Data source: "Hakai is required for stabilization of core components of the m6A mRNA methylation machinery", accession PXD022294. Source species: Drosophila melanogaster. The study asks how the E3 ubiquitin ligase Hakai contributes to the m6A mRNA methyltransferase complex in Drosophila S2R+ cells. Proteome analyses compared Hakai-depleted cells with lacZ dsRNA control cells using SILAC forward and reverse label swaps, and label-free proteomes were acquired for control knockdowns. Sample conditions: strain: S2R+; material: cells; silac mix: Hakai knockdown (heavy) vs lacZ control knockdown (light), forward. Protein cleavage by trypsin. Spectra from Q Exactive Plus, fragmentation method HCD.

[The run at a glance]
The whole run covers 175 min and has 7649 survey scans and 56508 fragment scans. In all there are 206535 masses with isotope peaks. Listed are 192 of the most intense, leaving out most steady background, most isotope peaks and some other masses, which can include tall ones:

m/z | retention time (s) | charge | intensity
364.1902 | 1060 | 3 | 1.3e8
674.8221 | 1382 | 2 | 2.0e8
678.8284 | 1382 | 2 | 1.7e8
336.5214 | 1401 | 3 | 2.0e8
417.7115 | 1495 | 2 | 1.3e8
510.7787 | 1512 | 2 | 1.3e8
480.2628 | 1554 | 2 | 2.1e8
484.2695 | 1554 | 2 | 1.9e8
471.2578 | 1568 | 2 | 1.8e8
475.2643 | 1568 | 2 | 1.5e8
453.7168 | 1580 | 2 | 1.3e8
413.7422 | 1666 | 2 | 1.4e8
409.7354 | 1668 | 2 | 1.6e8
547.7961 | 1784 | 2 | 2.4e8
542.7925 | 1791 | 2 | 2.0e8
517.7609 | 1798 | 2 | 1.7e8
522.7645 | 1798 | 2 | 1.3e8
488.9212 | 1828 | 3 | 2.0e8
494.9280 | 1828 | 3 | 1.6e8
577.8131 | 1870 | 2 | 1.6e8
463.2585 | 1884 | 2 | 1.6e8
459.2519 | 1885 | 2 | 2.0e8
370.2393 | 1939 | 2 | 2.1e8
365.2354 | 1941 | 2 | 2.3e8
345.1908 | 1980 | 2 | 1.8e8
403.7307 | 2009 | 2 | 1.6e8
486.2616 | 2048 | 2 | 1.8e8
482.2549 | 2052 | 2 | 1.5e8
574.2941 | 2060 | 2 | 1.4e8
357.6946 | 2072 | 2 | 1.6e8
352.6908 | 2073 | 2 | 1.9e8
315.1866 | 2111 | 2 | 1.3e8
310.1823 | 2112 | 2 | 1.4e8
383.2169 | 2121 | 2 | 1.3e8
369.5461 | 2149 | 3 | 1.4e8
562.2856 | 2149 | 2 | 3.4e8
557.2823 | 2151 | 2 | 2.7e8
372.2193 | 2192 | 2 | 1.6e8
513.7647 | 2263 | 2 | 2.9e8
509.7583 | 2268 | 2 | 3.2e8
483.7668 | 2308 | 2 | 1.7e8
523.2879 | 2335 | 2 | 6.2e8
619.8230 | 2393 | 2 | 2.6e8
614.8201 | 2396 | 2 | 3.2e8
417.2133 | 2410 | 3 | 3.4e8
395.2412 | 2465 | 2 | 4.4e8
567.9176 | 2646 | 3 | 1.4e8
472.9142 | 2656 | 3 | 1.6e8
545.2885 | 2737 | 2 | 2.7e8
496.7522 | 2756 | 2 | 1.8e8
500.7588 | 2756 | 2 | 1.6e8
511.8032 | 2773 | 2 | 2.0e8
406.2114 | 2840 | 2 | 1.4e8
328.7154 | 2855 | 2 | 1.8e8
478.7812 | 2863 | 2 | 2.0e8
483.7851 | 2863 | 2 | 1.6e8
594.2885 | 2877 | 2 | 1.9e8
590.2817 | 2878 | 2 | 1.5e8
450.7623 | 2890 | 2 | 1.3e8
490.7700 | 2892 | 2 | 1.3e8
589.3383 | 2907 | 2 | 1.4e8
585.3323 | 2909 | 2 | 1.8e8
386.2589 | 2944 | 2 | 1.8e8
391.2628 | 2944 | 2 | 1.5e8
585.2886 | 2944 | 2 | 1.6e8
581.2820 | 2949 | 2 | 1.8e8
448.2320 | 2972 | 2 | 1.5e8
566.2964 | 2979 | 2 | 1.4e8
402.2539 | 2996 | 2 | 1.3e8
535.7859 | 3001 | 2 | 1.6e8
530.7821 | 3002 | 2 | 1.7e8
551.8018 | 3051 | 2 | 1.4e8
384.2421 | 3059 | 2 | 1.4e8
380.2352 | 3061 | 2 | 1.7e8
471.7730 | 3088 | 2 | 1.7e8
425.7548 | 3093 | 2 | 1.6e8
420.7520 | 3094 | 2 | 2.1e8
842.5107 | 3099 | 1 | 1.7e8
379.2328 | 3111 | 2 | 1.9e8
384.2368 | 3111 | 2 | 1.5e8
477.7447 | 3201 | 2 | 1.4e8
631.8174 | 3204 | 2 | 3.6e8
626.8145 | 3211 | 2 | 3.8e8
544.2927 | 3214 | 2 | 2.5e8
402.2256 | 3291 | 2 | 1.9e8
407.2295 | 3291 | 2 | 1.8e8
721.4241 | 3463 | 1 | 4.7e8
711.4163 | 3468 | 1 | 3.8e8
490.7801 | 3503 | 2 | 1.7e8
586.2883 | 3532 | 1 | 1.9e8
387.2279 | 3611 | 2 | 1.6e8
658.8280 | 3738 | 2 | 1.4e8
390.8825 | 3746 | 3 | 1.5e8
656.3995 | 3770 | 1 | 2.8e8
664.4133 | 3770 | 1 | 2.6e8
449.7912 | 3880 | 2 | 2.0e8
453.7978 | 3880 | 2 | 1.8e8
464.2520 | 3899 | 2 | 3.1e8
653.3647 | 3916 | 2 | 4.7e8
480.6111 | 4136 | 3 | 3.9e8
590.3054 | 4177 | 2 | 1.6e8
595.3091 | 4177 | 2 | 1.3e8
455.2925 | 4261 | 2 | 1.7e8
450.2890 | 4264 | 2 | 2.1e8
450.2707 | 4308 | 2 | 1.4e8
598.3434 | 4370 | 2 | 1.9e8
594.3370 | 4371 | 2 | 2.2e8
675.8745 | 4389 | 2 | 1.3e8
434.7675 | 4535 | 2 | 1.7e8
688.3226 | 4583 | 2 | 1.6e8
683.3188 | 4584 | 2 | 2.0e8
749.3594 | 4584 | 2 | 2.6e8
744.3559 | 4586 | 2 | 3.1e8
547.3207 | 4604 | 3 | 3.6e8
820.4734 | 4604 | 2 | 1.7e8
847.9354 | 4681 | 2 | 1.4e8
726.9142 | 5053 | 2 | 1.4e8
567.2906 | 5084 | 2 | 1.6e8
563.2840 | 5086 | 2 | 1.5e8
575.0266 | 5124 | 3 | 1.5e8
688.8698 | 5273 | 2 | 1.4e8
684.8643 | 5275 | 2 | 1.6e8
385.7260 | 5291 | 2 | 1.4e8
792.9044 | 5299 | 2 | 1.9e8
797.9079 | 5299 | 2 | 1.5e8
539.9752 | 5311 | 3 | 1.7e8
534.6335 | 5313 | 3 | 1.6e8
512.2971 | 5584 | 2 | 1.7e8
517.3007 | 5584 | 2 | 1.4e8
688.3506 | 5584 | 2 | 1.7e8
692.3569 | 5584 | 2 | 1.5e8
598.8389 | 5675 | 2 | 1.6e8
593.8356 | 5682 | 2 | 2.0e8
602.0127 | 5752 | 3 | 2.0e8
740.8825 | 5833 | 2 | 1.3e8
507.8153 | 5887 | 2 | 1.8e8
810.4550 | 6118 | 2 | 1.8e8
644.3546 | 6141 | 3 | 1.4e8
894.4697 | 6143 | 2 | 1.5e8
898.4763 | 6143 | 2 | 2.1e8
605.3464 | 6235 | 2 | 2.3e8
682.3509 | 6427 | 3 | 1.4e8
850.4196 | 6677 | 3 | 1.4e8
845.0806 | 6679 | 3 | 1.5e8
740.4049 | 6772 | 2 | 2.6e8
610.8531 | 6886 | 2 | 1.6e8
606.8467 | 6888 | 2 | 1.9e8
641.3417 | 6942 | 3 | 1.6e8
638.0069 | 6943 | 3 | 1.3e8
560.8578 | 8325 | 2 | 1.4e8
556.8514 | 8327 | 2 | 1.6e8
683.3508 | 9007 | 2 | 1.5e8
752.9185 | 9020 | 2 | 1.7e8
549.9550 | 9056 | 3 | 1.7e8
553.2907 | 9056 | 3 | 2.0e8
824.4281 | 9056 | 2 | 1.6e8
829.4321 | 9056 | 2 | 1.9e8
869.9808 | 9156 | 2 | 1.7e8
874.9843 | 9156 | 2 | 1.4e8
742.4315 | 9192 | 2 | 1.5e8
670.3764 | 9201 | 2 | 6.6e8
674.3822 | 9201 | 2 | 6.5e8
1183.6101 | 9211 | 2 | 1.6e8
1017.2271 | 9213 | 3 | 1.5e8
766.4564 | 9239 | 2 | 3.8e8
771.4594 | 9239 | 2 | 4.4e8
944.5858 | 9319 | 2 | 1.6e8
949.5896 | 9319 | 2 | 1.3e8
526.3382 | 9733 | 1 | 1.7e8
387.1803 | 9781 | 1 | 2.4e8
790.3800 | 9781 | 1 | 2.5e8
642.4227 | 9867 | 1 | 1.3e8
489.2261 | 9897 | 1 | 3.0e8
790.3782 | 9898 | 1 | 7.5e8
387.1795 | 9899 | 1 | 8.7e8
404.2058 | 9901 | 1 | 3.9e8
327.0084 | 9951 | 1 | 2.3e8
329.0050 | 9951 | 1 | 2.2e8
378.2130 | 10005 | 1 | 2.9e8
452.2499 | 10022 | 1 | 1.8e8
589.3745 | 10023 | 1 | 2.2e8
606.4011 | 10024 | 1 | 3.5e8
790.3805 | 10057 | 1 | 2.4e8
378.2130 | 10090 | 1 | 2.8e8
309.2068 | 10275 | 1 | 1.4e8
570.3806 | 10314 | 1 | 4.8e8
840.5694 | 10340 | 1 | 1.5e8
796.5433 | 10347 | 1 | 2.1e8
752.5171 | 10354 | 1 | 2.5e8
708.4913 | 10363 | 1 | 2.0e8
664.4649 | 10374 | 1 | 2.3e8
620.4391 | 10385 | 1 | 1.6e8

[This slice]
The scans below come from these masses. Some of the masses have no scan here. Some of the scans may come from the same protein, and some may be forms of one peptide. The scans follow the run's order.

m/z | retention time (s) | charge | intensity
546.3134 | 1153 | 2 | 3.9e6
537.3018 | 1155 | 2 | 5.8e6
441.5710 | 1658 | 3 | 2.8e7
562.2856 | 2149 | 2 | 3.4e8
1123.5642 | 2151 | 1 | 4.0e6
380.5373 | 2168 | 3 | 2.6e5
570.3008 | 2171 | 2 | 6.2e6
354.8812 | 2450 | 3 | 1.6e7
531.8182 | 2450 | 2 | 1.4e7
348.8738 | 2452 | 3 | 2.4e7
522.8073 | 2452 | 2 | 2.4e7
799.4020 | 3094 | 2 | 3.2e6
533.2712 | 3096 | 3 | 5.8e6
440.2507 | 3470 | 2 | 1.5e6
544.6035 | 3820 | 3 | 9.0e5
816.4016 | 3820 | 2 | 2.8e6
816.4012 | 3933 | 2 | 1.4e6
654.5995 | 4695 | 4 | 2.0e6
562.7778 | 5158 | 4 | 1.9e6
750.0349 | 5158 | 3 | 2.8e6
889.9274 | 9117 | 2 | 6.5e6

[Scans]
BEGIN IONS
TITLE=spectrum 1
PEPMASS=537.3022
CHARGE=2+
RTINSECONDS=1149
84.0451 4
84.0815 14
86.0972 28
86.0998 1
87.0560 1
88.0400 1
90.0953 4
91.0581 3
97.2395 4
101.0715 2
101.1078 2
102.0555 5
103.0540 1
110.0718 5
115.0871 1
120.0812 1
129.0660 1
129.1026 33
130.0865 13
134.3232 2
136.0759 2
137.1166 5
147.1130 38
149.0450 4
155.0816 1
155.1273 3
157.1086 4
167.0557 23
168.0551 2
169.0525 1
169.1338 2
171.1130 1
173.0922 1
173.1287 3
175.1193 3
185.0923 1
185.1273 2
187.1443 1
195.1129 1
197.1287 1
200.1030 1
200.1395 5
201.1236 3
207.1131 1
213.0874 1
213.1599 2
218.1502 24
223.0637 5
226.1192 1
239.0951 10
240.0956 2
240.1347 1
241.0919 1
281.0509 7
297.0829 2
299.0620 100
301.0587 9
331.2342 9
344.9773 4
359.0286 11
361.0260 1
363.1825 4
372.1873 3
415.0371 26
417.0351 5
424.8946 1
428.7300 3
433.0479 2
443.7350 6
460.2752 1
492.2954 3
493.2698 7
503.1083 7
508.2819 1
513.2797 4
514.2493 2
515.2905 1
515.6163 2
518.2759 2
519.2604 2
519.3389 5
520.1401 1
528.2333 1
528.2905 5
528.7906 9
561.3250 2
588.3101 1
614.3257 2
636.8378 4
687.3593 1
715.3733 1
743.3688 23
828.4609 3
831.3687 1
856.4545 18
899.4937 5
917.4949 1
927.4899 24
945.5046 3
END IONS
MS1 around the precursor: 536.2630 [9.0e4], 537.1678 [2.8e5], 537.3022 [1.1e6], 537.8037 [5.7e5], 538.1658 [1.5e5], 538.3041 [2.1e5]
Proposed sequence: RQVETELAK
Estimated probability: 0.99
Peak identities:
| m/z | ion |
|---|---|
| 147.1130 | y1 +K |
| 218.1502 | y2 +A |
| 331.2342 | y3 +L |
| 460.2752 | y4 +E |
| 561.3250 | y5 +T |
| 917.4949 | y8 +QVE |
| 513.2797 | b4 |
| 614.3257 | b5 +T |
| 743.3688 | b6 +E |
| 372.1873 | b6^2 |
| 856.4545 | b7 +L |
| 428.7300 | b7^2 |
| 927.4899 | b8 +A |
| 129.1026 | y1-H2O |
| 130.0865 | y1-NH3 |
| 200.1395 | y2-H2O |
| 201.1236 | y2-NH3 |
| 363.1825 | b6-H2O^2 |
| 715.3733 | a6 |
| 828.4609 | a7 |
| 899.4937 | a8 |
| 528.7906 | precursor-NH3^2 |
| 84.0451 | imm. E-H2O |
| 84.0815 | imm. K-NH3 |
| 86.0972 | imm. L/I |
| 101.0715 | imm. Q |
| 101.1078 | imm. K |
| 102.0555 | imm. E |

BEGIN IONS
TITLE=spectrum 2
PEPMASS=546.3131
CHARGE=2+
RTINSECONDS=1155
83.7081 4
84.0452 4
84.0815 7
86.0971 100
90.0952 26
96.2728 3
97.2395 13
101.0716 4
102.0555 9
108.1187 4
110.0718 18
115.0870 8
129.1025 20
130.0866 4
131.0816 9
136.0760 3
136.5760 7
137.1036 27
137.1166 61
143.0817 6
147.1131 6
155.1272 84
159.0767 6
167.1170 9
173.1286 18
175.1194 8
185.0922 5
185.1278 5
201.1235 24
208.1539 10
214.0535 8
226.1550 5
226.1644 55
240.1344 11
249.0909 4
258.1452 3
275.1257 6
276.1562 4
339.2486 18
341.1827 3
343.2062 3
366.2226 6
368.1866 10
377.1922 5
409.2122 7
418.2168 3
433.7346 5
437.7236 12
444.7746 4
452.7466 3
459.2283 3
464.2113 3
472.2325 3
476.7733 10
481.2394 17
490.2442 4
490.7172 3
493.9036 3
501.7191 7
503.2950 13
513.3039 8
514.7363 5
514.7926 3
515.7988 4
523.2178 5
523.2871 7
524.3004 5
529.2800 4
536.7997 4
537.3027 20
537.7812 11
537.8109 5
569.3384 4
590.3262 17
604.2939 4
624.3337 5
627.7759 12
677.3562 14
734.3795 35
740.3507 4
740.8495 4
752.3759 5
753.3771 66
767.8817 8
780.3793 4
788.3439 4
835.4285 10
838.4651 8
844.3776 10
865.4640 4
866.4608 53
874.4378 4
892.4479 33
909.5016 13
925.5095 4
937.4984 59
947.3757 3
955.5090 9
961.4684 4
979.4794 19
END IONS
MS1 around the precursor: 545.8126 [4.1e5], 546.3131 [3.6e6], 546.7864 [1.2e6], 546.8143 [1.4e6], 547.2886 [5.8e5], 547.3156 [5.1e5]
Proposed sequence: R[Label:13C(6)15N(4)]QVETELAK[Label:13C(6)15N(2)]
Estimated probability: 0.99
Peak identities:
| m/z | ion |
|---|---|
| 155.1272 | y1 +K[Label:13C(6)15N(2)] |
| 226.1644 | y2 +A |
| 339.2486 | y3 +L |
| 569.3384 | y5 +TE |
| 925.5095 | y8 +QVE |
| 523.2871 | b4 |
| 624.3337 | b5 +T |
| 753.3771 | b6 +E |
| 377.1922 | b6^2 |
| 866.4608 | b7 +L |
| 433.7346 | b7^2 |
| 937.4984 | b8 +A |
| 137.1166 | y1-H2O |
| 208.1539 | y2-H2O |
| 341.1827 | y6-NH3^2 |
| 368.1866 | b6-H2O^2 |
| 838.4651 | a7 |
| 909.5016 | a8 |
| 537.3027 | precursor-H2O^2 |
| 84.0452 | imm. E-H2O |
| 86.0971 | imm. L/I |
| 101.0716 | imm. Q |
| 102.0555 | imm. E |

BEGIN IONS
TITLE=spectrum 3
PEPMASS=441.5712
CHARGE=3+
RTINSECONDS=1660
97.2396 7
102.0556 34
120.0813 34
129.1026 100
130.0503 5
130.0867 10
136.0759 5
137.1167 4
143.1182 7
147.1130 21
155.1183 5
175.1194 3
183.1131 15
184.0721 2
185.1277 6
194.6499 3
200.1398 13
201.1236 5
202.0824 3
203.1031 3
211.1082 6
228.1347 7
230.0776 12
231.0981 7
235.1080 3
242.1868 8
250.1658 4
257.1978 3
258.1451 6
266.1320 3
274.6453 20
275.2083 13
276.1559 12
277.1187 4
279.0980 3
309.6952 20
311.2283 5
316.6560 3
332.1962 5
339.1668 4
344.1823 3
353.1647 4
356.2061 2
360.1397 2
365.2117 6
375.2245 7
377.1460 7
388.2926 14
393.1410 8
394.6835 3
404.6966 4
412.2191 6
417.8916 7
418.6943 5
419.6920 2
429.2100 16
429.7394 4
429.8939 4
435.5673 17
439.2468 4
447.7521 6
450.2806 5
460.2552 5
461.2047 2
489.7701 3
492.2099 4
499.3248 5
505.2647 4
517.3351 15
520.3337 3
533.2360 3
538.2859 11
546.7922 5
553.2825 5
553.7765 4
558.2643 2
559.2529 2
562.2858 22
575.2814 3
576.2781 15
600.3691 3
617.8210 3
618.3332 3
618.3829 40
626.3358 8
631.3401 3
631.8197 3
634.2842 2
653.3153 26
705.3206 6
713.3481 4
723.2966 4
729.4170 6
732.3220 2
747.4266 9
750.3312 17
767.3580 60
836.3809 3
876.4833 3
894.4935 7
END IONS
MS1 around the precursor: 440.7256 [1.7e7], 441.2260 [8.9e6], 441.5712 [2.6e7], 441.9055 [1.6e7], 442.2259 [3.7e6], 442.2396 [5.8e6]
Proposed sequence: AKNDFETEIKK
Estimated probability: 0.99
Peak identities:
| m/z | ion |
|---|---|
| 147.1130 | y1 +K |
| 275.2083 | y2 +K |
| 388.2926 | y3 +I |
| 194.6499 | y3^2 |
| 517.3351 | y4 +E |
| 618.3829 | y5 +T |
| 309.6952 | y5^2 |
| 747.4266 | y6 +E |
| 894.4935 | y7 +F |
| 447.7521 | y7^2 |
| 505.2647 | y8^2 +D |
| 562.2858 | y9^2 +N |
| 626.3358 | y10^2 +K |
| 417.8916 | y10^3 |
| 200.1398 | b2 +AK |
| 429.2100 | b4 +ND |
| 576.2781 | b5 +F |
| 705.3206 | b6 +E |
| 353.1647 | b6^2 |
| 129.1026 | y1-H2O |
| 130.0867 | y1-NH3 |
| 257.1978 | y2-H2O |
| 499.3248 | y4-H2O |
| 250.1658 | y4-H2O^2 |
| 600.3691 | y5-H2O |
| 729.4170 | y6-H2O |
| 365.2117 | y6-H2O^2 |
| 876.4833 | y7-H2O |
| 553.2825 | y9-H2O^2 |
| 553.7765 | y9-NH3^2 |
| 617.8210 | y10-NH3^2 |
| 183.1131 | b2-NH3 |
| 558.2643 | b5-H2O |
| 559.2529 | b5-NH3 |
| 394.6835 | b7-H2O^2 |
| 435.5673 | precursor-H2O^3 |
| 202.0824 | internal ND-CO |
| 203.1031 | internal ET-CO |
| 230.0776 | internal ND |
| 231.0981 | internal ET |
| 242.1868 | internal IK |
| 277.1187 | internal FE |
| 344.1823 | internal TEI |
| 360.1397 | internal ETE |
| 377.1460 | internal NDF |
| 102.0556 | imm. E |
| 120.0813 | imm. F |
Likely co-fragmented peptide: INDYVEK [z=2] - b2 228.1347, y2 276.1559, y3 375.2245, y4 538.2859, y5 653.3153, y6 767.3580

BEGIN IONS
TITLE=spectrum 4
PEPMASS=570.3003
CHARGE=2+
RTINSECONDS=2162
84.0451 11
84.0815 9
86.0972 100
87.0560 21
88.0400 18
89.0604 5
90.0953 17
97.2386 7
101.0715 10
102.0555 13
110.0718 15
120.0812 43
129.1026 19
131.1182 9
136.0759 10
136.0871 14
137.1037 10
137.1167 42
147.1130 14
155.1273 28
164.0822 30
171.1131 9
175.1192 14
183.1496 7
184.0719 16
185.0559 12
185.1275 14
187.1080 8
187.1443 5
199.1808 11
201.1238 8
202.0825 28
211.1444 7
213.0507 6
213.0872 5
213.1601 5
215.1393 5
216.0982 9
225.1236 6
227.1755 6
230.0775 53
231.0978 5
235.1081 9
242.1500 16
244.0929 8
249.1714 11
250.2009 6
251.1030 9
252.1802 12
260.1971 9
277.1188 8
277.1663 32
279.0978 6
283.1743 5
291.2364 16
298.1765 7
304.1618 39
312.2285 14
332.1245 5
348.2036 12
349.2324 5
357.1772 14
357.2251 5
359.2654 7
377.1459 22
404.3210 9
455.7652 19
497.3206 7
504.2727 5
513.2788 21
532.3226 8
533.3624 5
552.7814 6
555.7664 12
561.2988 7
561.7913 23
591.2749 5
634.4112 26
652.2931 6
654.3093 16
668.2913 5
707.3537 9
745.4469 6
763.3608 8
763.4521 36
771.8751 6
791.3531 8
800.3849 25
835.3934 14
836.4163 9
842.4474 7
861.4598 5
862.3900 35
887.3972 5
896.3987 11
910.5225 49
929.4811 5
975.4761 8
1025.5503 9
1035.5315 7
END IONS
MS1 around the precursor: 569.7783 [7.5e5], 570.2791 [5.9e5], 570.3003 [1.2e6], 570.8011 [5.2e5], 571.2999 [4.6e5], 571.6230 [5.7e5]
Proposed sequence: NDFETEIK[Label:13C(6)15N(2)]K[Label:13C(6)15N(2)]
Estimated probability: 0.99
Peak identities:
| m/z | ion |
|---|---|
| 155.1273 | y1 +K[Label:13C(6)15N(2)] |
| 291.2364 | y2 +K[Label:13C(6)15N(2)] |
| 404.3210 | y3 +I |
| 533.3624 | y4 +E |
| 634.4112 | y5 +T |
| 763.4521 | y6 +E |
| 910.5225 | y7 +F |
| 455.7652 | y7^2 |
| 1025.5503 | y8 +D |
| 513.2788 | y8^2 |
| 230.0775 | b2 +ND |
| 377.1459 | b3 +F |
| 137.1167 | y1-H2O |
| 745.4469 | y6-H2O |
| 504.2727 | y8-H2O^2 |
| 213.0507 | b2-NH3 |
| 87.0560 | a1 |
| 202.0825 | a2 |
| 561.2988 | precursor-H2O^2 |
| 561.7913 | precursor-NH3^2 |
| 84.0451 | imm. E-H2O |
| 86.0972 | imm. L/I |
| 88.0400 | imm. D |
| 102.0555 | imm. E |
| 120.0812 | imm. F |

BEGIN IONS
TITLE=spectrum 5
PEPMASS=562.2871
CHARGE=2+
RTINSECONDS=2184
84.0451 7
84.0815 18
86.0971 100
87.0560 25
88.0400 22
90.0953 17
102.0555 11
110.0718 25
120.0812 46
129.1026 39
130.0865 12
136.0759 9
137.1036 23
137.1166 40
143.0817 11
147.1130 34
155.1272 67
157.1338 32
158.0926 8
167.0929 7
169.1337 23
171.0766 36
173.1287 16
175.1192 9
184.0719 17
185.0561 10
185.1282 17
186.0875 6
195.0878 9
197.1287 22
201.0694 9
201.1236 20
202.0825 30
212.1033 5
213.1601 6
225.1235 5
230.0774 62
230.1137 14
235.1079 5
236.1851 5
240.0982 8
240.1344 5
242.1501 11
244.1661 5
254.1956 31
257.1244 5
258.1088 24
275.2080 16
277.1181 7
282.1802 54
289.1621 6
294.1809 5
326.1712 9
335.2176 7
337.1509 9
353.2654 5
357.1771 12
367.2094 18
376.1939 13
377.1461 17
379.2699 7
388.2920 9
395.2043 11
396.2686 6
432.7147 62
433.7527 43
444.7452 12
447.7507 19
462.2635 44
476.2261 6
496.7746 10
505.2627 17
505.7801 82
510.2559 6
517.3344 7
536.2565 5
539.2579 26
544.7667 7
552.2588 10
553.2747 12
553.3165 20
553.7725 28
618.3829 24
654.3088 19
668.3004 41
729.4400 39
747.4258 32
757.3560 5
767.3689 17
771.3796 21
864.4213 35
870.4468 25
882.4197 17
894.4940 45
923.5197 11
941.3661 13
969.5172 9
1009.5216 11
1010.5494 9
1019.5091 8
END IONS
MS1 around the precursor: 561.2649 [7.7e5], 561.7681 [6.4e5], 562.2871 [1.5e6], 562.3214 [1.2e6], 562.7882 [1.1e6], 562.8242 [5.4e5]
Against scan 4, this peptide measures about 16.03 Da lighter. Shared peaks include that scan's b2 and b3. Moved by the same mass: scan 4's y2 to 275.2080, y3 to 388.2920, y4 to 517.3344, y5 to 618.3829, y6 to 747.4258.
Proposed sequence: NDFETEIKK
Estimated probability: 0.99
Peak identities:
| m/z | ion |
|---|---|
| 147.1130 | y1 +K |
| 275.2080 | y2 +K |
| 388.2920 | y3 +I |
| 517.3344 | y4 +E |
| 618.3829 | y5 +T |
| 747.4258 | y6 +E |
| 894.4940 | y7 +F |
| 447.7507 | y7^2 |
| 1009.5216 | y8 +D |
| 505.2627 | y8^2 |
| 230.0774 | b2 +ND |
| 377.1461 | b3 +F |
| 129.1026 | y1-H2O |
| 130.0865 | y1-NH3 |
| 87.0560 | a1 |
| 202.0825 | a2 |
| 553.2747 | precursor-H2O^2 |
| 553.7725 | precursor-NH3^2 |
| 84.0451 | imm. E-H2O |
| 84.0815 | imm. K-NH3 |
| 86.0971 | imm. L/I |
| 88.0400 | imm. D |
| 102.0555 | imm. E |
| 120.0812 | imm. F |

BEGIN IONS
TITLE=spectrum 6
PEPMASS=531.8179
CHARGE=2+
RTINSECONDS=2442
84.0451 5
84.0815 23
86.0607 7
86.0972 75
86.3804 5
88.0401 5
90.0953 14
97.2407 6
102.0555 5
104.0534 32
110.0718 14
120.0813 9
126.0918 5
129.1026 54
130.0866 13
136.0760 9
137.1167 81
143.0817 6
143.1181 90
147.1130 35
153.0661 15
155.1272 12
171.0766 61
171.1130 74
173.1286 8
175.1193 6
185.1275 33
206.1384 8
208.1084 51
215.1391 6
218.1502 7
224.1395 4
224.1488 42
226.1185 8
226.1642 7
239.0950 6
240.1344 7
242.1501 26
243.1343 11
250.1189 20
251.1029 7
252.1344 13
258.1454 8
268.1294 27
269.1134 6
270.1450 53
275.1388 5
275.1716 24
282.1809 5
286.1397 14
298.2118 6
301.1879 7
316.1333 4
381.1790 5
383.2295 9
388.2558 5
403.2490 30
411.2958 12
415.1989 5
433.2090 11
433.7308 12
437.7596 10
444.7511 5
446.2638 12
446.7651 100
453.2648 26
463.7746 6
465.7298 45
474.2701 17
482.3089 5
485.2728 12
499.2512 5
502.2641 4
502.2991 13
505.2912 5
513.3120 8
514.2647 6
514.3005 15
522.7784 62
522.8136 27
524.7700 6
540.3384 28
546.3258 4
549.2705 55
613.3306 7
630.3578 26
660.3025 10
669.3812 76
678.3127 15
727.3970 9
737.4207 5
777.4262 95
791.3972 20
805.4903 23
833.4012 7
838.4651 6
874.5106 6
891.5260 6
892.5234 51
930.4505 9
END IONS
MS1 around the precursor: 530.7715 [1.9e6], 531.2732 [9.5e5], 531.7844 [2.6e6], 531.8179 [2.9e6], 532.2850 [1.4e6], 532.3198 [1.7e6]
Proposed sequence: GLSK[Label:13C(6)15N(2)]EEILR[Label:13C(6)15N(4)]
Estimated probability: 0.99
Peak identities:
| m/z | ion |
|---|---|
| 185.1275 | y1 +R[Label:13C(6)15N(4)] |
| 298.2118 | y2 +L |
| 411.2958 | y3 +I |
| 540.3384 | y4 +E |
| 669.3812 | y5 +E |
| 805.4903 | y6 +K[Label:13C(6)15N(2)] |
| 403.2490 | y6^2 |
| 892.5234 | y7 +S |
| 446.7651 | y7^2 |
| 171.1130 | b2 +GL |
| 258.1454 | b3 +S |
| 874.5106 | y7-H2O |
| 437.7596 | y7-H2O^2 |
| 240.1344 | b3-H2O |
| 505.2912 | b5-H2O |
| 143.1181 | a2 |
| 522.8136 | precursor-H2O^2 |
| 84.0451 | imm. E-H2O |
| 86.0972 | imm. L/I |
| 102.0555 | imm. E |

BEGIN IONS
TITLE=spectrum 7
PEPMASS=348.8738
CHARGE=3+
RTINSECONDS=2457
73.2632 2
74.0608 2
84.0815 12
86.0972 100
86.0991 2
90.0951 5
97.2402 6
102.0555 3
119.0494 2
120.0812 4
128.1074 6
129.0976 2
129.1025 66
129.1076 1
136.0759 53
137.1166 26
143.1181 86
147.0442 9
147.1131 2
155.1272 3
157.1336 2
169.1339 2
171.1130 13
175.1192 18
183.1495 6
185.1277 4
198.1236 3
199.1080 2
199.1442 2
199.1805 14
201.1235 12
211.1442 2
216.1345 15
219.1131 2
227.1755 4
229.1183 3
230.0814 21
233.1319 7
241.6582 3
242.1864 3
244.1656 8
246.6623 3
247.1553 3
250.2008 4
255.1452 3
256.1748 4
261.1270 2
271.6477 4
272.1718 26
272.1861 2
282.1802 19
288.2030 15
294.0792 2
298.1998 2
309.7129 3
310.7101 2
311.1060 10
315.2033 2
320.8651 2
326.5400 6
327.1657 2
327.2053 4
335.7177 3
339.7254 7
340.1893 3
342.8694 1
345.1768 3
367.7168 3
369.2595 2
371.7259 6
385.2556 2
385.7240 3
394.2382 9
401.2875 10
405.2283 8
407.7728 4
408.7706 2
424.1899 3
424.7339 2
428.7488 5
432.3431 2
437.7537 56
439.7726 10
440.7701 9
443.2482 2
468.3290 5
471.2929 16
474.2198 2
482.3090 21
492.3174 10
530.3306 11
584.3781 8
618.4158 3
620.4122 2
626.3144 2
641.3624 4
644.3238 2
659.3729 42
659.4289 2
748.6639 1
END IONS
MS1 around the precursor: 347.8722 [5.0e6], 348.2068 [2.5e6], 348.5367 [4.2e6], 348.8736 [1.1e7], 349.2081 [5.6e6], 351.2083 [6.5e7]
Compared with scan 6, the neutral mass is about 18.02 Da lighter. The peaks in common include that scan's b2. Shifted by that mass, divided by the ion's charge: that scan's y6^2 to 394.2382, y7^2 to 437.7537.
Proposed sequence: GLSKEEILR
Estimated probability: 0.99
Peak identities:
| m/z | ion |
|---|---|
| 175.1192 | y1 +R |
| 288.2030 | y2 +L |
| 401.2875 | y3 +I |
| 530.3306 | y4 +E |
| 659.3729 | y5 +E |
| 394.2382 | y6^2 +K |
| 437.7537 | y7^2 +S |
| 171.1130 | b2 +GL |
| 644.3238 | b6 |
| 641.3624 | y5-H2O |
| 385.7240 | y6-NH3^2 |
| 428.7488 | y7-H2O^2 |
| 626.3144 | b6-H2O |
| 143.1181 | a2 |
| 342.8694 | precursor-H2O^3 |
| 327.1657 | internal SKE-H2O |
| 345.1768 | internal SKE |
| 474.2198 | internal SKEE |
| 84.0815 | imm. K-NH3 |
| 86.0972 | imm. L/I |
| 102.0555 | imm. E |

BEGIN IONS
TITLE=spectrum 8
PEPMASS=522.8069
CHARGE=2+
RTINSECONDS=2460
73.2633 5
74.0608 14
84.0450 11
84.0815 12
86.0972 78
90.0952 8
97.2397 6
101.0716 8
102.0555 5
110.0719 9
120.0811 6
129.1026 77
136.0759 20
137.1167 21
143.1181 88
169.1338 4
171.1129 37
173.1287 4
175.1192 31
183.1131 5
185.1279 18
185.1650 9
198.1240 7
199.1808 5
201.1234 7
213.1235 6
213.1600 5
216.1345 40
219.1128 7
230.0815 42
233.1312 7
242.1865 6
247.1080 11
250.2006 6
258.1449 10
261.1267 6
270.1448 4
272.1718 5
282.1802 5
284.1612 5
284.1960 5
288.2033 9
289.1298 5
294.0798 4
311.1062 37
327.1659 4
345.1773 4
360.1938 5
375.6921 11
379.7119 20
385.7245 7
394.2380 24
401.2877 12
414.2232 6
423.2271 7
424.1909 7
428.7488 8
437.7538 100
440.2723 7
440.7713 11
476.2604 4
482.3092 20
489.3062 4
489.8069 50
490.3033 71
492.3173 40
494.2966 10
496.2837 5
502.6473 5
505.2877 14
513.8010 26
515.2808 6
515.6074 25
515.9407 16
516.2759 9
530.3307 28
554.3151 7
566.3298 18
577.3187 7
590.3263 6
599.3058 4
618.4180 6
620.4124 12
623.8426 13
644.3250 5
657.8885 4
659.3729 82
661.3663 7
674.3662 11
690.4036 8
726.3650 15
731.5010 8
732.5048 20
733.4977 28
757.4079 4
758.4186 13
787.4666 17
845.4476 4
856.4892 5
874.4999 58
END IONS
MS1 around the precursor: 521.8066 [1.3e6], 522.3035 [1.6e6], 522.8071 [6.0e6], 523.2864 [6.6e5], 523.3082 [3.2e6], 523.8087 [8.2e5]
The same neutral mass as scan 7, at another charge and at about the same time. Shared peaks include scan 7's b6, y1, y2, y3, y4, y5, y6^2 and y7^2.
Proposed sequence: GLSKEEILR
Estimated probability: 0.99
Peak identities:
| m/z | ion |
|---|---|
| 175.1192 | y1 +R |
| 288.2033 | y2 +L |
| 401.2877 | y3 +I |
| 530.3307 | y4 +E |
| 659.3729 | y5 +E |
| 787.4666 | y6 +K |
| 394.2380 | y6^2 |
| 874.4999 | y7 +S |
| 437.7538 | y7^2 |
| 494.2966 | y8^2 +L |
| 171.1129 | b2 +GL |
| 258.1449 | b3 +S |
| 515.2808 | b5 +KE |
| 644.3250 | b6 +E |
| 757.4079 | b7 +I |
| 385.7245 | y6-NH3^2 |
| 856.4892 | y7-H2O |
| 428.7488 | y7-H2O^2 |
| 143.1181 | a2 |
| 513.8010 | precursor-H2O^2 |
| 327.1659 | internal SKE-H2O |
| 345.1773 | internal SKE |
| 84.0450 | imm. E-H2O |
| 84.0815 | imm. K-NH3 |
| 86.0972 | imm. L/I |
| 102.0555 | imm. E |

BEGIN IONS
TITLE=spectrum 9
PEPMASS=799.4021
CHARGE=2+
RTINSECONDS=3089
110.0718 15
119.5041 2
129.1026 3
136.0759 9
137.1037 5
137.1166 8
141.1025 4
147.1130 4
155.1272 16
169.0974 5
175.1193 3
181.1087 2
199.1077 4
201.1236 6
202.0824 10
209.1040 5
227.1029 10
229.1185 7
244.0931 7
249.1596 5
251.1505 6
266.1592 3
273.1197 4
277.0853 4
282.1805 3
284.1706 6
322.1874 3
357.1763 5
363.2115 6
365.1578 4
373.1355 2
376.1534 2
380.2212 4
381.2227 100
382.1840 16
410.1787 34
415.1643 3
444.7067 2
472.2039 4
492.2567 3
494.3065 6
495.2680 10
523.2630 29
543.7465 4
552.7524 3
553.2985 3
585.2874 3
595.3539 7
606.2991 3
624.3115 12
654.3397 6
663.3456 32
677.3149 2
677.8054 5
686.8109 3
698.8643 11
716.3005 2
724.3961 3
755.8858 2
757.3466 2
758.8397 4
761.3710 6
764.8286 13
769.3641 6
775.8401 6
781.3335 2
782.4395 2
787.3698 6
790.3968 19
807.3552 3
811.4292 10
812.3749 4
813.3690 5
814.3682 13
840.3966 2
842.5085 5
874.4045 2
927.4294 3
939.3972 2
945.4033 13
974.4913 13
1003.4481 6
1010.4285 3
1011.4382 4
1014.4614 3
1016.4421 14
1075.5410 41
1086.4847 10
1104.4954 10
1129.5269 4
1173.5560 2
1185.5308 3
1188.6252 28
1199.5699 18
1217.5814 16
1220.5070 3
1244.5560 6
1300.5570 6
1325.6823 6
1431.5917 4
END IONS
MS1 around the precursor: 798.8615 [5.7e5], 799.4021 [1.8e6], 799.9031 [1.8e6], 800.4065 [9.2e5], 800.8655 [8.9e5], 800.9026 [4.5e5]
Proposed sequence: SNAHLTYSETLPEK[Label:13C(6)15N(2)]
Estimated probability: 0.99
Peak identities:
| m/z | ion |
|---|---|
| 155.1272 | y1 +K[Label:13C(6)15N(2)] |
| 284.1706 | y2 +E |
| 381.2227 | y3 +P |
| 494.3065 | y4 +L |
| 595.3539 | y5 +T |
| 724.3961 | y6 +E |
| 811.4292 | y7 +S |
| 974.4913 | y8 +Y |
| 1075.5410 | y9 +T |
| 1188.6252 | y10 +L |
| 1325.6823 | y11 +H |
| 663.3456 | y11^2 |
| 698.8643 | y12^2 +A |
| 755.8858 | y13^2 +N |
| 202.0824 | b2 +SN |
| 273.1197 | b3 +A |
| 410.1787 | b4 +H |
| 523.2630 | b5 +L |
| 624.3115 | b6 +T |
| 787.3698 | b7 +Y |
| 874.4045 | b8 +S |
| 1003.4481 | b9 +E |
| 1104.4954 | b10 +T |
| 552.7524 | b10^2 |
| 1217.5814 | b11 +L |
| 137.1166 | y1-H2O |
| 266.1592 | y2-H2O |
| 363.2115 | y3-H2O |
| 654.3397 | y11-H2O^2 |
| 606.2991 | b6-H2O |
| 769.3641 | b7-H2O |
| 1086.4847 | b10-H2O |
| 543.7465 | b10-H2O^2 |
| 1199.5699 | b11-H2O |
| 382.1840 | a4 |
| 495.2680 | a5 |
| 790.3968 | precursor-H2O^2 |
| 181.1087 | internal AH-CO |
| 199.1077 | internal PE-CO |
| 209.1040 | internal AH |
| 227.1029 | internal PE |
| 251.1505 | internal HL |
| 322.1874 | internal AHL |
| 110.0718 | imm. H |
| 136.0759 | imm. Y |

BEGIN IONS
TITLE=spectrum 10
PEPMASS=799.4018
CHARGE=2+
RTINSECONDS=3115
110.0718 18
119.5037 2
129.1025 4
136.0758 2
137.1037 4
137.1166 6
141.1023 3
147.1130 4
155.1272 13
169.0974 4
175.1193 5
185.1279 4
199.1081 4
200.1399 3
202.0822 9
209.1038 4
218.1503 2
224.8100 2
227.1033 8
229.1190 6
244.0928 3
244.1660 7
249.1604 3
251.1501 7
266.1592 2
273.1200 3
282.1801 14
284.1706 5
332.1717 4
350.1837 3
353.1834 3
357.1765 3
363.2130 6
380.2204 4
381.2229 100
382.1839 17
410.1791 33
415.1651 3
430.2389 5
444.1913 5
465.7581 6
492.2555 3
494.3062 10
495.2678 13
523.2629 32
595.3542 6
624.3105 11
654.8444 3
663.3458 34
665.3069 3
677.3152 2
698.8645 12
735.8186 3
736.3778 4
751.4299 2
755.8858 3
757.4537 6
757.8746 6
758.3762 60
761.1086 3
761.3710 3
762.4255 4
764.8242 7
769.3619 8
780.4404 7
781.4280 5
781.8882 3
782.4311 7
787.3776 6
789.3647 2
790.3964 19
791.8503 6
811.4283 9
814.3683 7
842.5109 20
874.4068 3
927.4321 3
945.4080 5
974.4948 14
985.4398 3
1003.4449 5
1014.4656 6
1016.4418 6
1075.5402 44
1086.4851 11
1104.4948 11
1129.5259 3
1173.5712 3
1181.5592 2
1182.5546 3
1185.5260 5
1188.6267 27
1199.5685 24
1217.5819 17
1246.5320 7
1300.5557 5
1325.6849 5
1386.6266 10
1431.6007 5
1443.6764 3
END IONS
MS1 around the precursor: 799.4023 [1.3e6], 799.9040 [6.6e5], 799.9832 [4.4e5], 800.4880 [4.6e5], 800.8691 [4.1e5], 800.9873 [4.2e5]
Same precursor as scan 9 and at about the same time. The peaks in common include that scan's y7, y8, y9, y10, y11, y11^2, y12^2 and y13^2.
Proposed sequence: SNAHLTYSETLPEK[Label:13C(6)15N(2)]
Estimated probability: 0.99
Peak identities:
| m/z | ion |
|---|---|
| 155.1272 | y1 +K[Label:13C(6)15N(2)] |
| 284.1706 | y2 +E |
| 381.2229 | y3 +P |
| 494.3062 | y4 +L |
| 595.3542 | y5 +T |
| 811.4283 | y7 +SE |
| 974.4948 | y8 +Y |
| 1075.5402 | y9 +T |
| 1188.6267 | y10 +L |
| 1325.6849 | y11 +H |
| 663.3458 | y11^2 |
| 698.8645 | y12^2 +A |
| 755.8858 | y13^2 +N |
| 202.0822 | b2 +SN |
| 273.1200 | b3 +A |
| 410.1791 | b4 +H |
| 523.2629 | b5 +L |
| 624.3105 | b6 +T |
| 787.3776 | b7 +Y |
| 874.4068 | b8 +S |
| 1003.4449 | b9 +E |
| 1104.4948 | b10 +T |
| 1217.5819 | b11 +L |
| 1443.6764 | b13 +PE |
| 137.1166 | y1-H2O |
| 266.1592 | y2-H2O |
| 363.2130 | y3-H2O |
| 769.3619 | b7-H2O |
| 985.4398 | b9-H2O |
| 1086.4851 | b10-H2O |
| 1199.5685 | b11-H2O |
| 382.1839 | a4 |
| 495.2678 | a5 |
| 790.3964 | precursor-H2O^2 |
| 199.1081 | internal PE-CO |
| 209.1038 | internal AH |
| 227.1033 | internal PE |
| 251.1501 | internal HL |
| 110.0718 | imm. H |
| 136.0758 | imm. Y |

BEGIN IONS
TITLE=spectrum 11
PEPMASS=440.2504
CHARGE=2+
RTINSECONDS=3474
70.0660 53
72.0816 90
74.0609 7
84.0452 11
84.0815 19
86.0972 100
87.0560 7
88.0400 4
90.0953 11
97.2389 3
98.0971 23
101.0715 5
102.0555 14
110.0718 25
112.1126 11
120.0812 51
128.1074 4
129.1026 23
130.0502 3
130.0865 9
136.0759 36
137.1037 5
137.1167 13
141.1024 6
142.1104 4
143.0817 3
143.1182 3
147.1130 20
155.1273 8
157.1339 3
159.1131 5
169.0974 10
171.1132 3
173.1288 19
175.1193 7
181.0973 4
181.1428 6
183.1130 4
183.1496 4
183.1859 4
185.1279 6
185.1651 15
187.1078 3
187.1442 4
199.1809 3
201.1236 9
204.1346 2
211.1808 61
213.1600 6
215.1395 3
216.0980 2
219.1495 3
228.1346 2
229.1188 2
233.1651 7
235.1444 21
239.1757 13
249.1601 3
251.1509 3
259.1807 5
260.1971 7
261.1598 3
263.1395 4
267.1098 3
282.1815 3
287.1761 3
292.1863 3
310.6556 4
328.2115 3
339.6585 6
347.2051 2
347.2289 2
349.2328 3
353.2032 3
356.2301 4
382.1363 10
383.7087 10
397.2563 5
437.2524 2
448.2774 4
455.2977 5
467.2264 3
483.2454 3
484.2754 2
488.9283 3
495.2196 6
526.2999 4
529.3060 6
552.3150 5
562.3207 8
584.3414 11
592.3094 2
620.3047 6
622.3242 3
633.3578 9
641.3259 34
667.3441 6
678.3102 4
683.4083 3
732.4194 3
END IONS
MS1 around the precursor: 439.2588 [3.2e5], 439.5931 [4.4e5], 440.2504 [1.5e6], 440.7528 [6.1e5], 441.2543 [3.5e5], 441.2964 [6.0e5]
Proposed sequence: [Delta:H(2)C(2)]-LVDEHLK
Estimated probability: 0.35
Peak identities:
| m/z | ion |
|---|---|
| 147.1130 | y1 +K |
| 260.1971 | y2 +L |
| 397.2563 | y3 +H |
| 526.2999 | y4 +E |
| 641.3259 | y5 +D |
| 239.1757 | b2 +[Delta:H(2)C(2)]-LV |
| 483.2454 | b4 +DE |
| 620.3047 | b5 +H |
| 310.6556 | b5^2 |
| 129.1026 | y1-H2O |
| 130.0865 | y1-NH3 |
| 112.1126 | a1 |
| 211.1808 | a2 |
| 592.3094 | a5 |
| 382.1363 | internal DEH |
| 495.2196 | internal DEHL |
| 72.0816 | imm. V |
| 84.0452 | imm. E-H2O |
| 84.0815 | imm. K-NH3 |
| 86.0972 | imm. L/I |
| 88.0400 | imm. D |
| 102.0555 | imm. E |
| 110.0718 | imm. H |

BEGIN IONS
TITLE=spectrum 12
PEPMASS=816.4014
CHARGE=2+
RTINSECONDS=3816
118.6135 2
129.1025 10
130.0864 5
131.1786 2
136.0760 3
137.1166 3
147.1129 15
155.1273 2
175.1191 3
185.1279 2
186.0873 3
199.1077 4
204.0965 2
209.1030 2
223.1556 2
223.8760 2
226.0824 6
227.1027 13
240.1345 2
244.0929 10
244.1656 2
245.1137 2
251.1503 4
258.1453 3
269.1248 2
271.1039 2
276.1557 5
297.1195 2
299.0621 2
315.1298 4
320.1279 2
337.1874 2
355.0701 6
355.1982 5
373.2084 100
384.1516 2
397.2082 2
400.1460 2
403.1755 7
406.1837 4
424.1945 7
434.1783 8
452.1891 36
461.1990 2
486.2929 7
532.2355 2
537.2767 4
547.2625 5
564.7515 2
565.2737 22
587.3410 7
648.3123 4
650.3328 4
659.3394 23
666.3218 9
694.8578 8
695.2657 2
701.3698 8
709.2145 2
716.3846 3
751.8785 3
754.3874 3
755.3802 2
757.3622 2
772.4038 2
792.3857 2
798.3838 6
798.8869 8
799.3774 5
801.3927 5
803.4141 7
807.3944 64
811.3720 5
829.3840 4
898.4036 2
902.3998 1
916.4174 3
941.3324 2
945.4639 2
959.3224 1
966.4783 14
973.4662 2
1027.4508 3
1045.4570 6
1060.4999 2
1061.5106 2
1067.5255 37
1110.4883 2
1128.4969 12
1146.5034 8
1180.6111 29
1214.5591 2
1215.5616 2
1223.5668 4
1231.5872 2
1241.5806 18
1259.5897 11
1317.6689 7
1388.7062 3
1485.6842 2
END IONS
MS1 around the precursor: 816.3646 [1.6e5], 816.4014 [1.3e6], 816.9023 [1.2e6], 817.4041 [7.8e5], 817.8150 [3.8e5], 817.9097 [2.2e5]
Proposed sequence: [Acetyl]-SNAHLTYSETLPEK
Estimated probability: 0.75
Peak identities:
| m/z | ion |
|---|---|
| 147.1129 | y1 +K |
| 276.1557 | y2 +E |
| 373.2084 | y3 +P |
| 486.2929 | y4 +L |
| 587.3410 | y5 +T |
| 716.3846 | y6 +E |
| 803.4141 | y7 +S |
| 966.4783 | y8 +Y |
| 1067.5255 | y9 +T |
| 1180.6111 | y10 +L |
| 1317.6689 | y11 +H |
| 659.3394 | y11^2 |
| 1388.7062 | y12 +A |
| 694.8578 | y12^2 |
| 751.8785 | y13^2 +N |
| 244.0929 | b2 +[Acetyl]-SN |
| 315.1298 | b3 +A |
| 452.1891 | b4 +H |
| 565.2737 | b5 +L |
| 666.3218 | b6 +T |
| 829.3840 | b7 +Y |
| 916.4174 | b8 +S |
| 1045.4570 | b9 +E |
| 1146.5034 | b10 +T |
| 1259.5897 | b11 +L |
| 1485.6842 | b13 +PE |
| 129.1025 | y1-H2O |
| 130.0864 | y1-NH3 |
| 258.1453 | y2-H2O |
| 355.1982 | y3-H2O |
| 650.3328 | y11-H2O^2 |
| 226.0824 | b2-H2O |
| 297.1195 | b3-H2O |
| 434.1783 | b4-H2O |
| 547.2625 | b5-H2O |
| 648.3123 | b6-H2O |
| 811.3720 | b7-H2O |
| 898.4036 | b8-H2O |
| 1027.4508 | b9-H2O |
| 1128.4969 | b10-H2O |
| 564.7515 | b10-H2O^2 |
| 1241.5806 | b11-H2O |
| 424.1945 | a4 |
| 537.2767 | a5 |
| 801.3927 | a7 |
| 807.3944 | precursor-H2O^2 |
| 186.0873 | internal NA |
| 199.1077 | internal PE-CO |
| 209.1030 | internal AH |
| 223.1556 | internal HL-CO |
| 227.1027 | internal PE |
| 251.1503 | internal HL |
| 136.0760 | imm. Y |

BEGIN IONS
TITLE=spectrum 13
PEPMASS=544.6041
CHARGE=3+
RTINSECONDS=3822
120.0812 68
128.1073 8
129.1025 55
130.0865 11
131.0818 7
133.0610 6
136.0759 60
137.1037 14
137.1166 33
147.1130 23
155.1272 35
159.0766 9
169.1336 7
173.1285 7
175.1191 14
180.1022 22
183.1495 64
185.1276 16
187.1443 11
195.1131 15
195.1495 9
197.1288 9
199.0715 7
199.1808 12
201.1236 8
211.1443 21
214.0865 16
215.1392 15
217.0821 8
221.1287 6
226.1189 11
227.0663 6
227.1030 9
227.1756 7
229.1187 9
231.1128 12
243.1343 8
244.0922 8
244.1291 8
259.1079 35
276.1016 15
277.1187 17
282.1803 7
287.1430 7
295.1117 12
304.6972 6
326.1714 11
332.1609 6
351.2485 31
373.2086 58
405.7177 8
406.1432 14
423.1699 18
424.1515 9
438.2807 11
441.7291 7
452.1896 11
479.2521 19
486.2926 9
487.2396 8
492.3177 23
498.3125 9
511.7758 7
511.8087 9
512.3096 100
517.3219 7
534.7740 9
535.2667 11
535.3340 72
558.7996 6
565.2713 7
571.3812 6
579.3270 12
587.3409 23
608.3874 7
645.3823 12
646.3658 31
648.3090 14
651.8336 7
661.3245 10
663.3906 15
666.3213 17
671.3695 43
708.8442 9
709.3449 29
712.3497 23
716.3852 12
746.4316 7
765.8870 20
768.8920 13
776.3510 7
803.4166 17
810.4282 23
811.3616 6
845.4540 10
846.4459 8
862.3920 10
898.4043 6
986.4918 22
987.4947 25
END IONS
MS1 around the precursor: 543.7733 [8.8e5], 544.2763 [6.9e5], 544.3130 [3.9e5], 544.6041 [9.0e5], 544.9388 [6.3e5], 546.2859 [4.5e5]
Proposed sequence: [Acetyl]-SNAHLTYSETLPEK
Estimated probability: 0.70
Peak identities:
| m/z | ion |
|---|---|
| 147.1130 | y1 +K |
| 373.2086 | y3 +PE |
| 486.2926 | y4 +L |
| 587.3409 | y5 +T |
| 716.3852 | y6 +E |
| 803.4166 | y7 +S |
| 244.0922 | b2 +[Acetyl]-SN |
| 452.1896 | b4 +AH |
| 565.2713 | b5 +L |
| 666.3213 | b6 +T |
| 129.1025 | y1-H2O |
| 130.0865 | y1-NH3 |
| 227.0663 | b2-NH3 |
| 648.3090 | b6-H2O |
| 898.4043 | b8-H2O |
| 136.0759 | imm. Y |

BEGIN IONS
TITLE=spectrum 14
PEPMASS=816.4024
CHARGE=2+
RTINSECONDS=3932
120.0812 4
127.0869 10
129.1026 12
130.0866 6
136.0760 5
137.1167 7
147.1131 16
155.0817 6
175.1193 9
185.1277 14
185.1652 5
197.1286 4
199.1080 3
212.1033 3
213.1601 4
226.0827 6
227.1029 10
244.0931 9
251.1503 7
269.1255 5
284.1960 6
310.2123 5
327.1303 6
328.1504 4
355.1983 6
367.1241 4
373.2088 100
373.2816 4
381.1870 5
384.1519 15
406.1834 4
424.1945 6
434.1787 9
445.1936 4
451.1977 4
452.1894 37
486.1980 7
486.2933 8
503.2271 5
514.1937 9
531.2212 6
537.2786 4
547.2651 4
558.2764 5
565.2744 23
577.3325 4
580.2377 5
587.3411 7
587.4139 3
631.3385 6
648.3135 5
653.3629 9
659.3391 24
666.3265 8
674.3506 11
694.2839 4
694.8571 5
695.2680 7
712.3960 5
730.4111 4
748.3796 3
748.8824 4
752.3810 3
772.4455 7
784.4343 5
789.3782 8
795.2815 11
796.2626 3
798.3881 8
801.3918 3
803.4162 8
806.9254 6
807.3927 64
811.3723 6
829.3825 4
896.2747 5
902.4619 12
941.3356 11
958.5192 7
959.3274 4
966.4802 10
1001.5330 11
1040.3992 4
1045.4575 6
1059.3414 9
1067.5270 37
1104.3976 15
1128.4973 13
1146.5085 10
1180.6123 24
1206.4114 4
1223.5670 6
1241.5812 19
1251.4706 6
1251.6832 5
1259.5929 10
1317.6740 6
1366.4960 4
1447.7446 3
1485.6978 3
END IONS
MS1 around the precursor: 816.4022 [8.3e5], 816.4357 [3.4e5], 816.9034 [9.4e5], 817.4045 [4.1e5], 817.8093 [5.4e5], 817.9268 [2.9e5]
Proposed sequence: [Acetyl]-SNAHLTYSETLPEK
Estimated probability: 0.65
Peak identities:
| m/z | ion |
|---|---|
| 147.1131 | y1 +K |
| 373.2088 | y3 +PE |
| 486.2933 | y4 +L |
| 587.3411 | y5 +T |
| 803.4162 | y7 +SE |
| 966.4802 | y8 +Y |
| 1067.5270 | y9 +T |
| 1180.6123 | y10 +L |
| 1317.6740 | y11 +H |
| 659.3391 | y11^2 |
| 694.8571 | y12^2 +A |
| 244.0931 | b2 +[Acetyl]-SN |
| 452.1894 | b4 +AH |
| 565.2744 | b5 +L |
| 666.3265 | b6 +T |
| 829.3825 | b7 +Y |
| 1045.4575 | b9 +SE |
| 1146.5085 | b10 +T |
| 1259.5929 | b11 +L |
| 1485.6978 | b13 +PE |
| 129.1026 | y1-H2O |
| 130.0866 | y1-NH3 |
| 355.1983 | y3-H2O |
| 226.0827 | b2-H2O |
| 434.1787 | b4-H2O |
| 547.2651 | b5-H2O |
| 648.3135 | b6-H2O |
| 811.3723 | b7-H2O |
| 1128.4973 | b10-H2O |
| 1241.5812 | b11-H2O |
| 424.1945 | a4 |
| 537.2786 | a5 |
| 801.3918 | a7 |
| 807.3927 | precursor-H2O^2 |
| 199.1080 | internal PE-CO |
| 227.1029 | internal PE |
| 251.1503 | internal HL |
| 136.0760 | imm. Y |

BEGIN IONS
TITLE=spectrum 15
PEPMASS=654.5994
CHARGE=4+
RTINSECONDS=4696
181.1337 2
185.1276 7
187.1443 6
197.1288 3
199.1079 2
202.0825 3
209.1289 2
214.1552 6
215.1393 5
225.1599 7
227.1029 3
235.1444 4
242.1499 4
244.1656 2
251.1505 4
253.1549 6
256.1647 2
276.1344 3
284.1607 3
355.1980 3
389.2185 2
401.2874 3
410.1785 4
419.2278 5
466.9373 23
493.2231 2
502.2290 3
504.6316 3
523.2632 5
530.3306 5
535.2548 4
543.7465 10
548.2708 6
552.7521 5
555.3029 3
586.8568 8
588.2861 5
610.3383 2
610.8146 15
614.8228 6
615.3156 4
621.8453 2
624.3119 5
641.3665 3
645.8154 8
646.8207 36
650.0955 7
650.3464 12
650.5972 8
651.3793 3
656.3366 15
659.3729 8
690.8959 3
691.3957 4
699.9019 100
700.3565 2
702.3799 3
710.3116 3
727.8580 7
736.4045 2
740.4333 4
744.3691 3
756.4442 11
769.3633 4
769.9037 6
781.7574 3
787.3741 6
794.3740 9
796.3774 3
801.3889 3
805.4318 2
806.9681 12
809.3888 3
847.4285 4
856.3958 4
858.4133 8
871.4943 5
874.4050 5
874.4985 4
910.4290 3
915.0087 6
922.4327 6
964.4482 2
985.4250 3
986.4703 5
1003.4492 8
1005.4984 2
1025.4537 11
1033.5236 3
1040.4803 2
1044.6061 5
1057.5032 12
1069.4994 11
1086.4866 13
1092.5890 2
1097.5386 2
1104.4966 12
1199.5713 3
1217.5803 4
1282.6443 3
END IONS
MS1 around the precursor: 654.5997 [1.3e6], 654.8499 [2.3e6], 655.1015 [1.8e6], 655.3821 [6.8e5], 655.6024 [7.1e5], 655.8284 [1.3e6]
Against scan 7, the neutral mass is about 1570.77 Da heavier. The peaks in common include scan 7's y3, y4 and y5.
Proposed sequence: SNAHLTYSETLPEKGLSKEEILR
Estimated probability: 0.99
Peak identities:
| m/z | ion |
|---|---|
| 401.2874 | y3 +ILR |
| 530.3306 | y4 +E |
| 659.3729 | y5 +E |
| 874.4985 | y7 +SK |
| 1044.6061 | y9 +GL |
| 586.8568 | y10^2 +K |
| 651.3793 | y11^2 +E |
| 699.9019 | y12^2 +P |
| 466.9373 | y12^3 |
| 756.4442 | y13^2 +L |
| 504.6316 | y13^3 |
| 806.9681 | y14^2 +T |
| 871.4943 | y15^2 +E |
| 915.0087 | y16^2 +S |
| 610.3383 | y16^3 |
| 781.7574 | y20^3 |
| 805.4318 | y21^3 +A |
| 202.0825 | b2 +SN |
| 410.1785 | b4 +AH |
| 523.2632 | b5 +L |
| 624.3119 | b6 +T |
| 787.3741 | b7 +Y |
| 874.4050 | b8 +S |
| 1003.4492 | b9 +E |
| 502.2290 | b9^2 |
| 1104.4966 | b10 +T |
| 552.7521 | b10^2 |
| 1217.5803 | b11 +L |
| 641.3665 | y5-H2O |
| 690.8959 | y12-H2O^2 |
| 691.3957 | y12-NH3^2 |
| 769.3633 | b7-H2O |
| 856.3958 | b8-H2O |
| 493.2231 | b9-H2O^2 |
| 1086.4866 | b10-H2O |
| 543.7465 | b10-H2O^2 |
| 1199.5713 | b11-H2O |
| 650.0955 | precursor-H2O^4 |
| 650.3464 | precursor-NH3^4 |
| 187.1443 | internal LT-CO |
| 197.1288 | internal LT-H2O |
| 199.1079 | internal PE-CO |
| 215.1393 | internal LT |
| 227.1029 | internal PE |
| 251.1505 | internal HL |
| 355.1980 | internal PEK |
| 650.5972 | precursor-NH3^4 iso1 |

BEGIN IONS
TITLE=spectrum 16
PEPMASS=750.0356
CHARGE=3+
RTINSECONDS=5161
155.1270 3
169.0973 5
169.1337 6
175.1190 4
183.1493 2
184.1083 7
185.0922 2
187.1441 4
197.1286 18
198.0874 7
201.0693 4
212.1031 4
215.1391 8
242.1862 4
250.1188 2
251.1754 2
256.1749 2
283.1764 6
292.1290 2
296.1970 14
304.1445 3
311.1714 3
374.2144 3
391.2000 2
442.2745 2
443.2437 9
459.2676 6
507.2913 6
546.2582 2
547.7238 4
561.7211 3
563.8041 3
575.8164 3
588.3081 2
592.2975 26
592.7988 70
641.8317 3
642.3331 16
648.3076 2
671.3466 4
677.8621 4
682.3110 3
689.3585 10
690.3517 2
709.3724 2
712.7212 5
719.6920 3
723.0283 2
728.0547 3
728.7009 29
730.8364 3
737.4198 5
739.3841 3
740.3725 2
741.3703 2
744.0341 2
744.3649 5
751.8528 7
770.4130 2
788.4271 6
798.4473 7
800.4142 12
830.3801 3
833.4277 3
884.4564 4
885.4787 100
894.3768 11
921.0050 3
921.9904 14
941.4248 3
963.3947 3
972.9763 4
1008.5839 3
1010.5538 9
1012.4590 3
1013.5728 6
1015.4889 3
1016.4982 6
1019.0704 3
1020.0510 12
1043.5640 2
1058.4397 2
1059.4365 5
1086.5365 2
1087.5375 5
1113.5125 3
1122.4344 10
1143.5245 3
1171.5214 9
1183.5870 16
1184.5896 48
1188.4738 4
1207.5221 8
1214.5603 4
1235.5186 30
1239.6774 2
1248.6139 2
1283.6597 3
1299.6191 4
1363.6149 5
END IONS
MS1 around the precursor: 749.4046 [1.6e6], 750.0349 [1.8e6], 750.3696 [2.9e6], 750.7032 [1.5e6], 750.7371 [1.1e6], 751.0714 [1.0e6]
Proposed sequence: M[Oxidation]RPFSGSDC[Nethylmaleimide]LKPVTEGINR
Estimated probability: 0.99
Peak identities:
| m/z | ion |
|---|---|
| 175.1190 | y1 +R |
| 459.2676 | y4 +GIN |
| 588.3081 | y5 +E |
| 689.3585 | y6 +T |
| 788.4271 | y7 +V |
| 885.4787 | y8 +P |
| 443.2437 | y8^2 |
| 1013.5728 | y9 +K |
| 507.2913 | y9^2 |
| 677.8621 | y11^2 +C[Nethylmaleimide]L |
| 972.9763 | y17^2 |
| 304.1445 | b2 +M[Oxidation]R |
| 894.3768 | b8 |
| 1122.4344 | b9 +C[Nethylmaleimide] |
| 561.7211 | b9^2 |
| 1235.5186 | b10 +L |
| 1363.6149 | b11 +K |
| 682.3110 | b11^2 |
| 730.8364 | b12^2 +P |
| 671.3466 | y6-H2O |
| 770.4130 | y7-H2O |
| 830.3801 | b8-CH4SO |
| 1058.4397 | b9-CH4SO |
| 1171.5214 | b10-CH4SO |
| 1299.6191 | b11-CH4SO |
| 1207.5221 | a10 |
| 728.7009 | precursor-CH4SO^3 |
| 744.0341 | precursor-H2O^3 |
| 744.3649 | precursor-NH3^3 |
| 292.1290 | internal FSG |

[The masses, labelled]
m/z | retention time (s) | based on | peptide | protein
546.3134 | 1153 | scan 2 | R[Label:13C(6)15N(4)]QVETELAK[Label:13C(6)15N(2)] | Sply
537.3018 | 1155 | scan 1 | RQVETELAK | Sply
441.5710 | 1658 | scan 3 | AKNDFETEIKK | Sply
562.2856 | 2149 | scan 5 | NDFETEIKK | Sply
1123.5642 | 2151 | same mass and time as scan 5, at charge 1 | NDFETEIKK | Sply
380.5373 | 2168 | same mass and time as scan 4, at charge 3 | NDFETEIK[Label:13C(6)15N(2)]K[Label:13C(6)15N(2)] | Sply
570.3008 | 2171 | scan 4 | NDFETEIK[Label:13C(6)15N(2)]K[Label:13C(6)15N(2)] | Sply
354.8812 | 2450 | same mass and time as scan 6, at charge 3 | GLSK[Label:13C(6)15N(2)]EEILR[Label:13C(6)15N(4)] | Sply
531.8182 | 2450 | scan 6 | GLSK[Label:13C(6)15N(2)]EEILR[Label:13C(6)15N(4)] | Sply
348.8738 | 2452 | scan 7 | GLSKEEILR | Sply
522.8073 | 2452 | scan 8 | GLSKEEILR | Sply
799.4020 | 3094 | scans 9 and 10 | SNAHLTYSETLPEK[Label:13C(6)15N(2)] | Sply
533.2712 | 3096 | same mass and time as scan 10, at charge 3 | SNAHLTYSETLPEK[Label:13C(6)15N(2)] | Sply
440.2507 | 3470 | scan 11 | [Delta:H(2)C(2)]-LVDEHLK (only a guess) | Sply, if the peptide is right
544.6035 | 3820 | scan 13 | [Acetyl]-SNAHLTYSETLPEK (uncertain) | Sply, if the peptide is right
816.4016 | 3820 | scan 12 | [Acetyl]-SNAHLTYSETLPEK (uncertain) | Sply, if the peptide is right
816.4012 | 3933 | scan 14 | [Acetyl]-SNAHLTYSETLPEK (uncertain) | Sply, if the peptide is right
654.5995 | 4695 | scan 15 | SNAHLTYSETLPEKGLSKEEILR | Sply
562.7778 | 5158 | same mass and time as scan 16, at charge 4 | M[Oxidation]RPFSGSDC[Nethylmaleimide]LKPVTEGINR | Sply
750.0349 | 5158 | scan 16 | M[Oxidation]RPFSGSDC[Nethylmaleimide]LKPVTEGINR | Sply
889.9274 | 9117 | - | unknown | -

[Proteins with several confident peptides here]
- Scans 1, 2, 3, 4, 5, 6, 7, 8, 9, 10, 15 and 16: 7 peptides of Sphingosine-1-phosphate lyase (Sply, Q9V7Y2). These scans cover residues 1-19 and 73-115 of its 545 residues. Scans 11, 12, 13 and 14 may belong here too.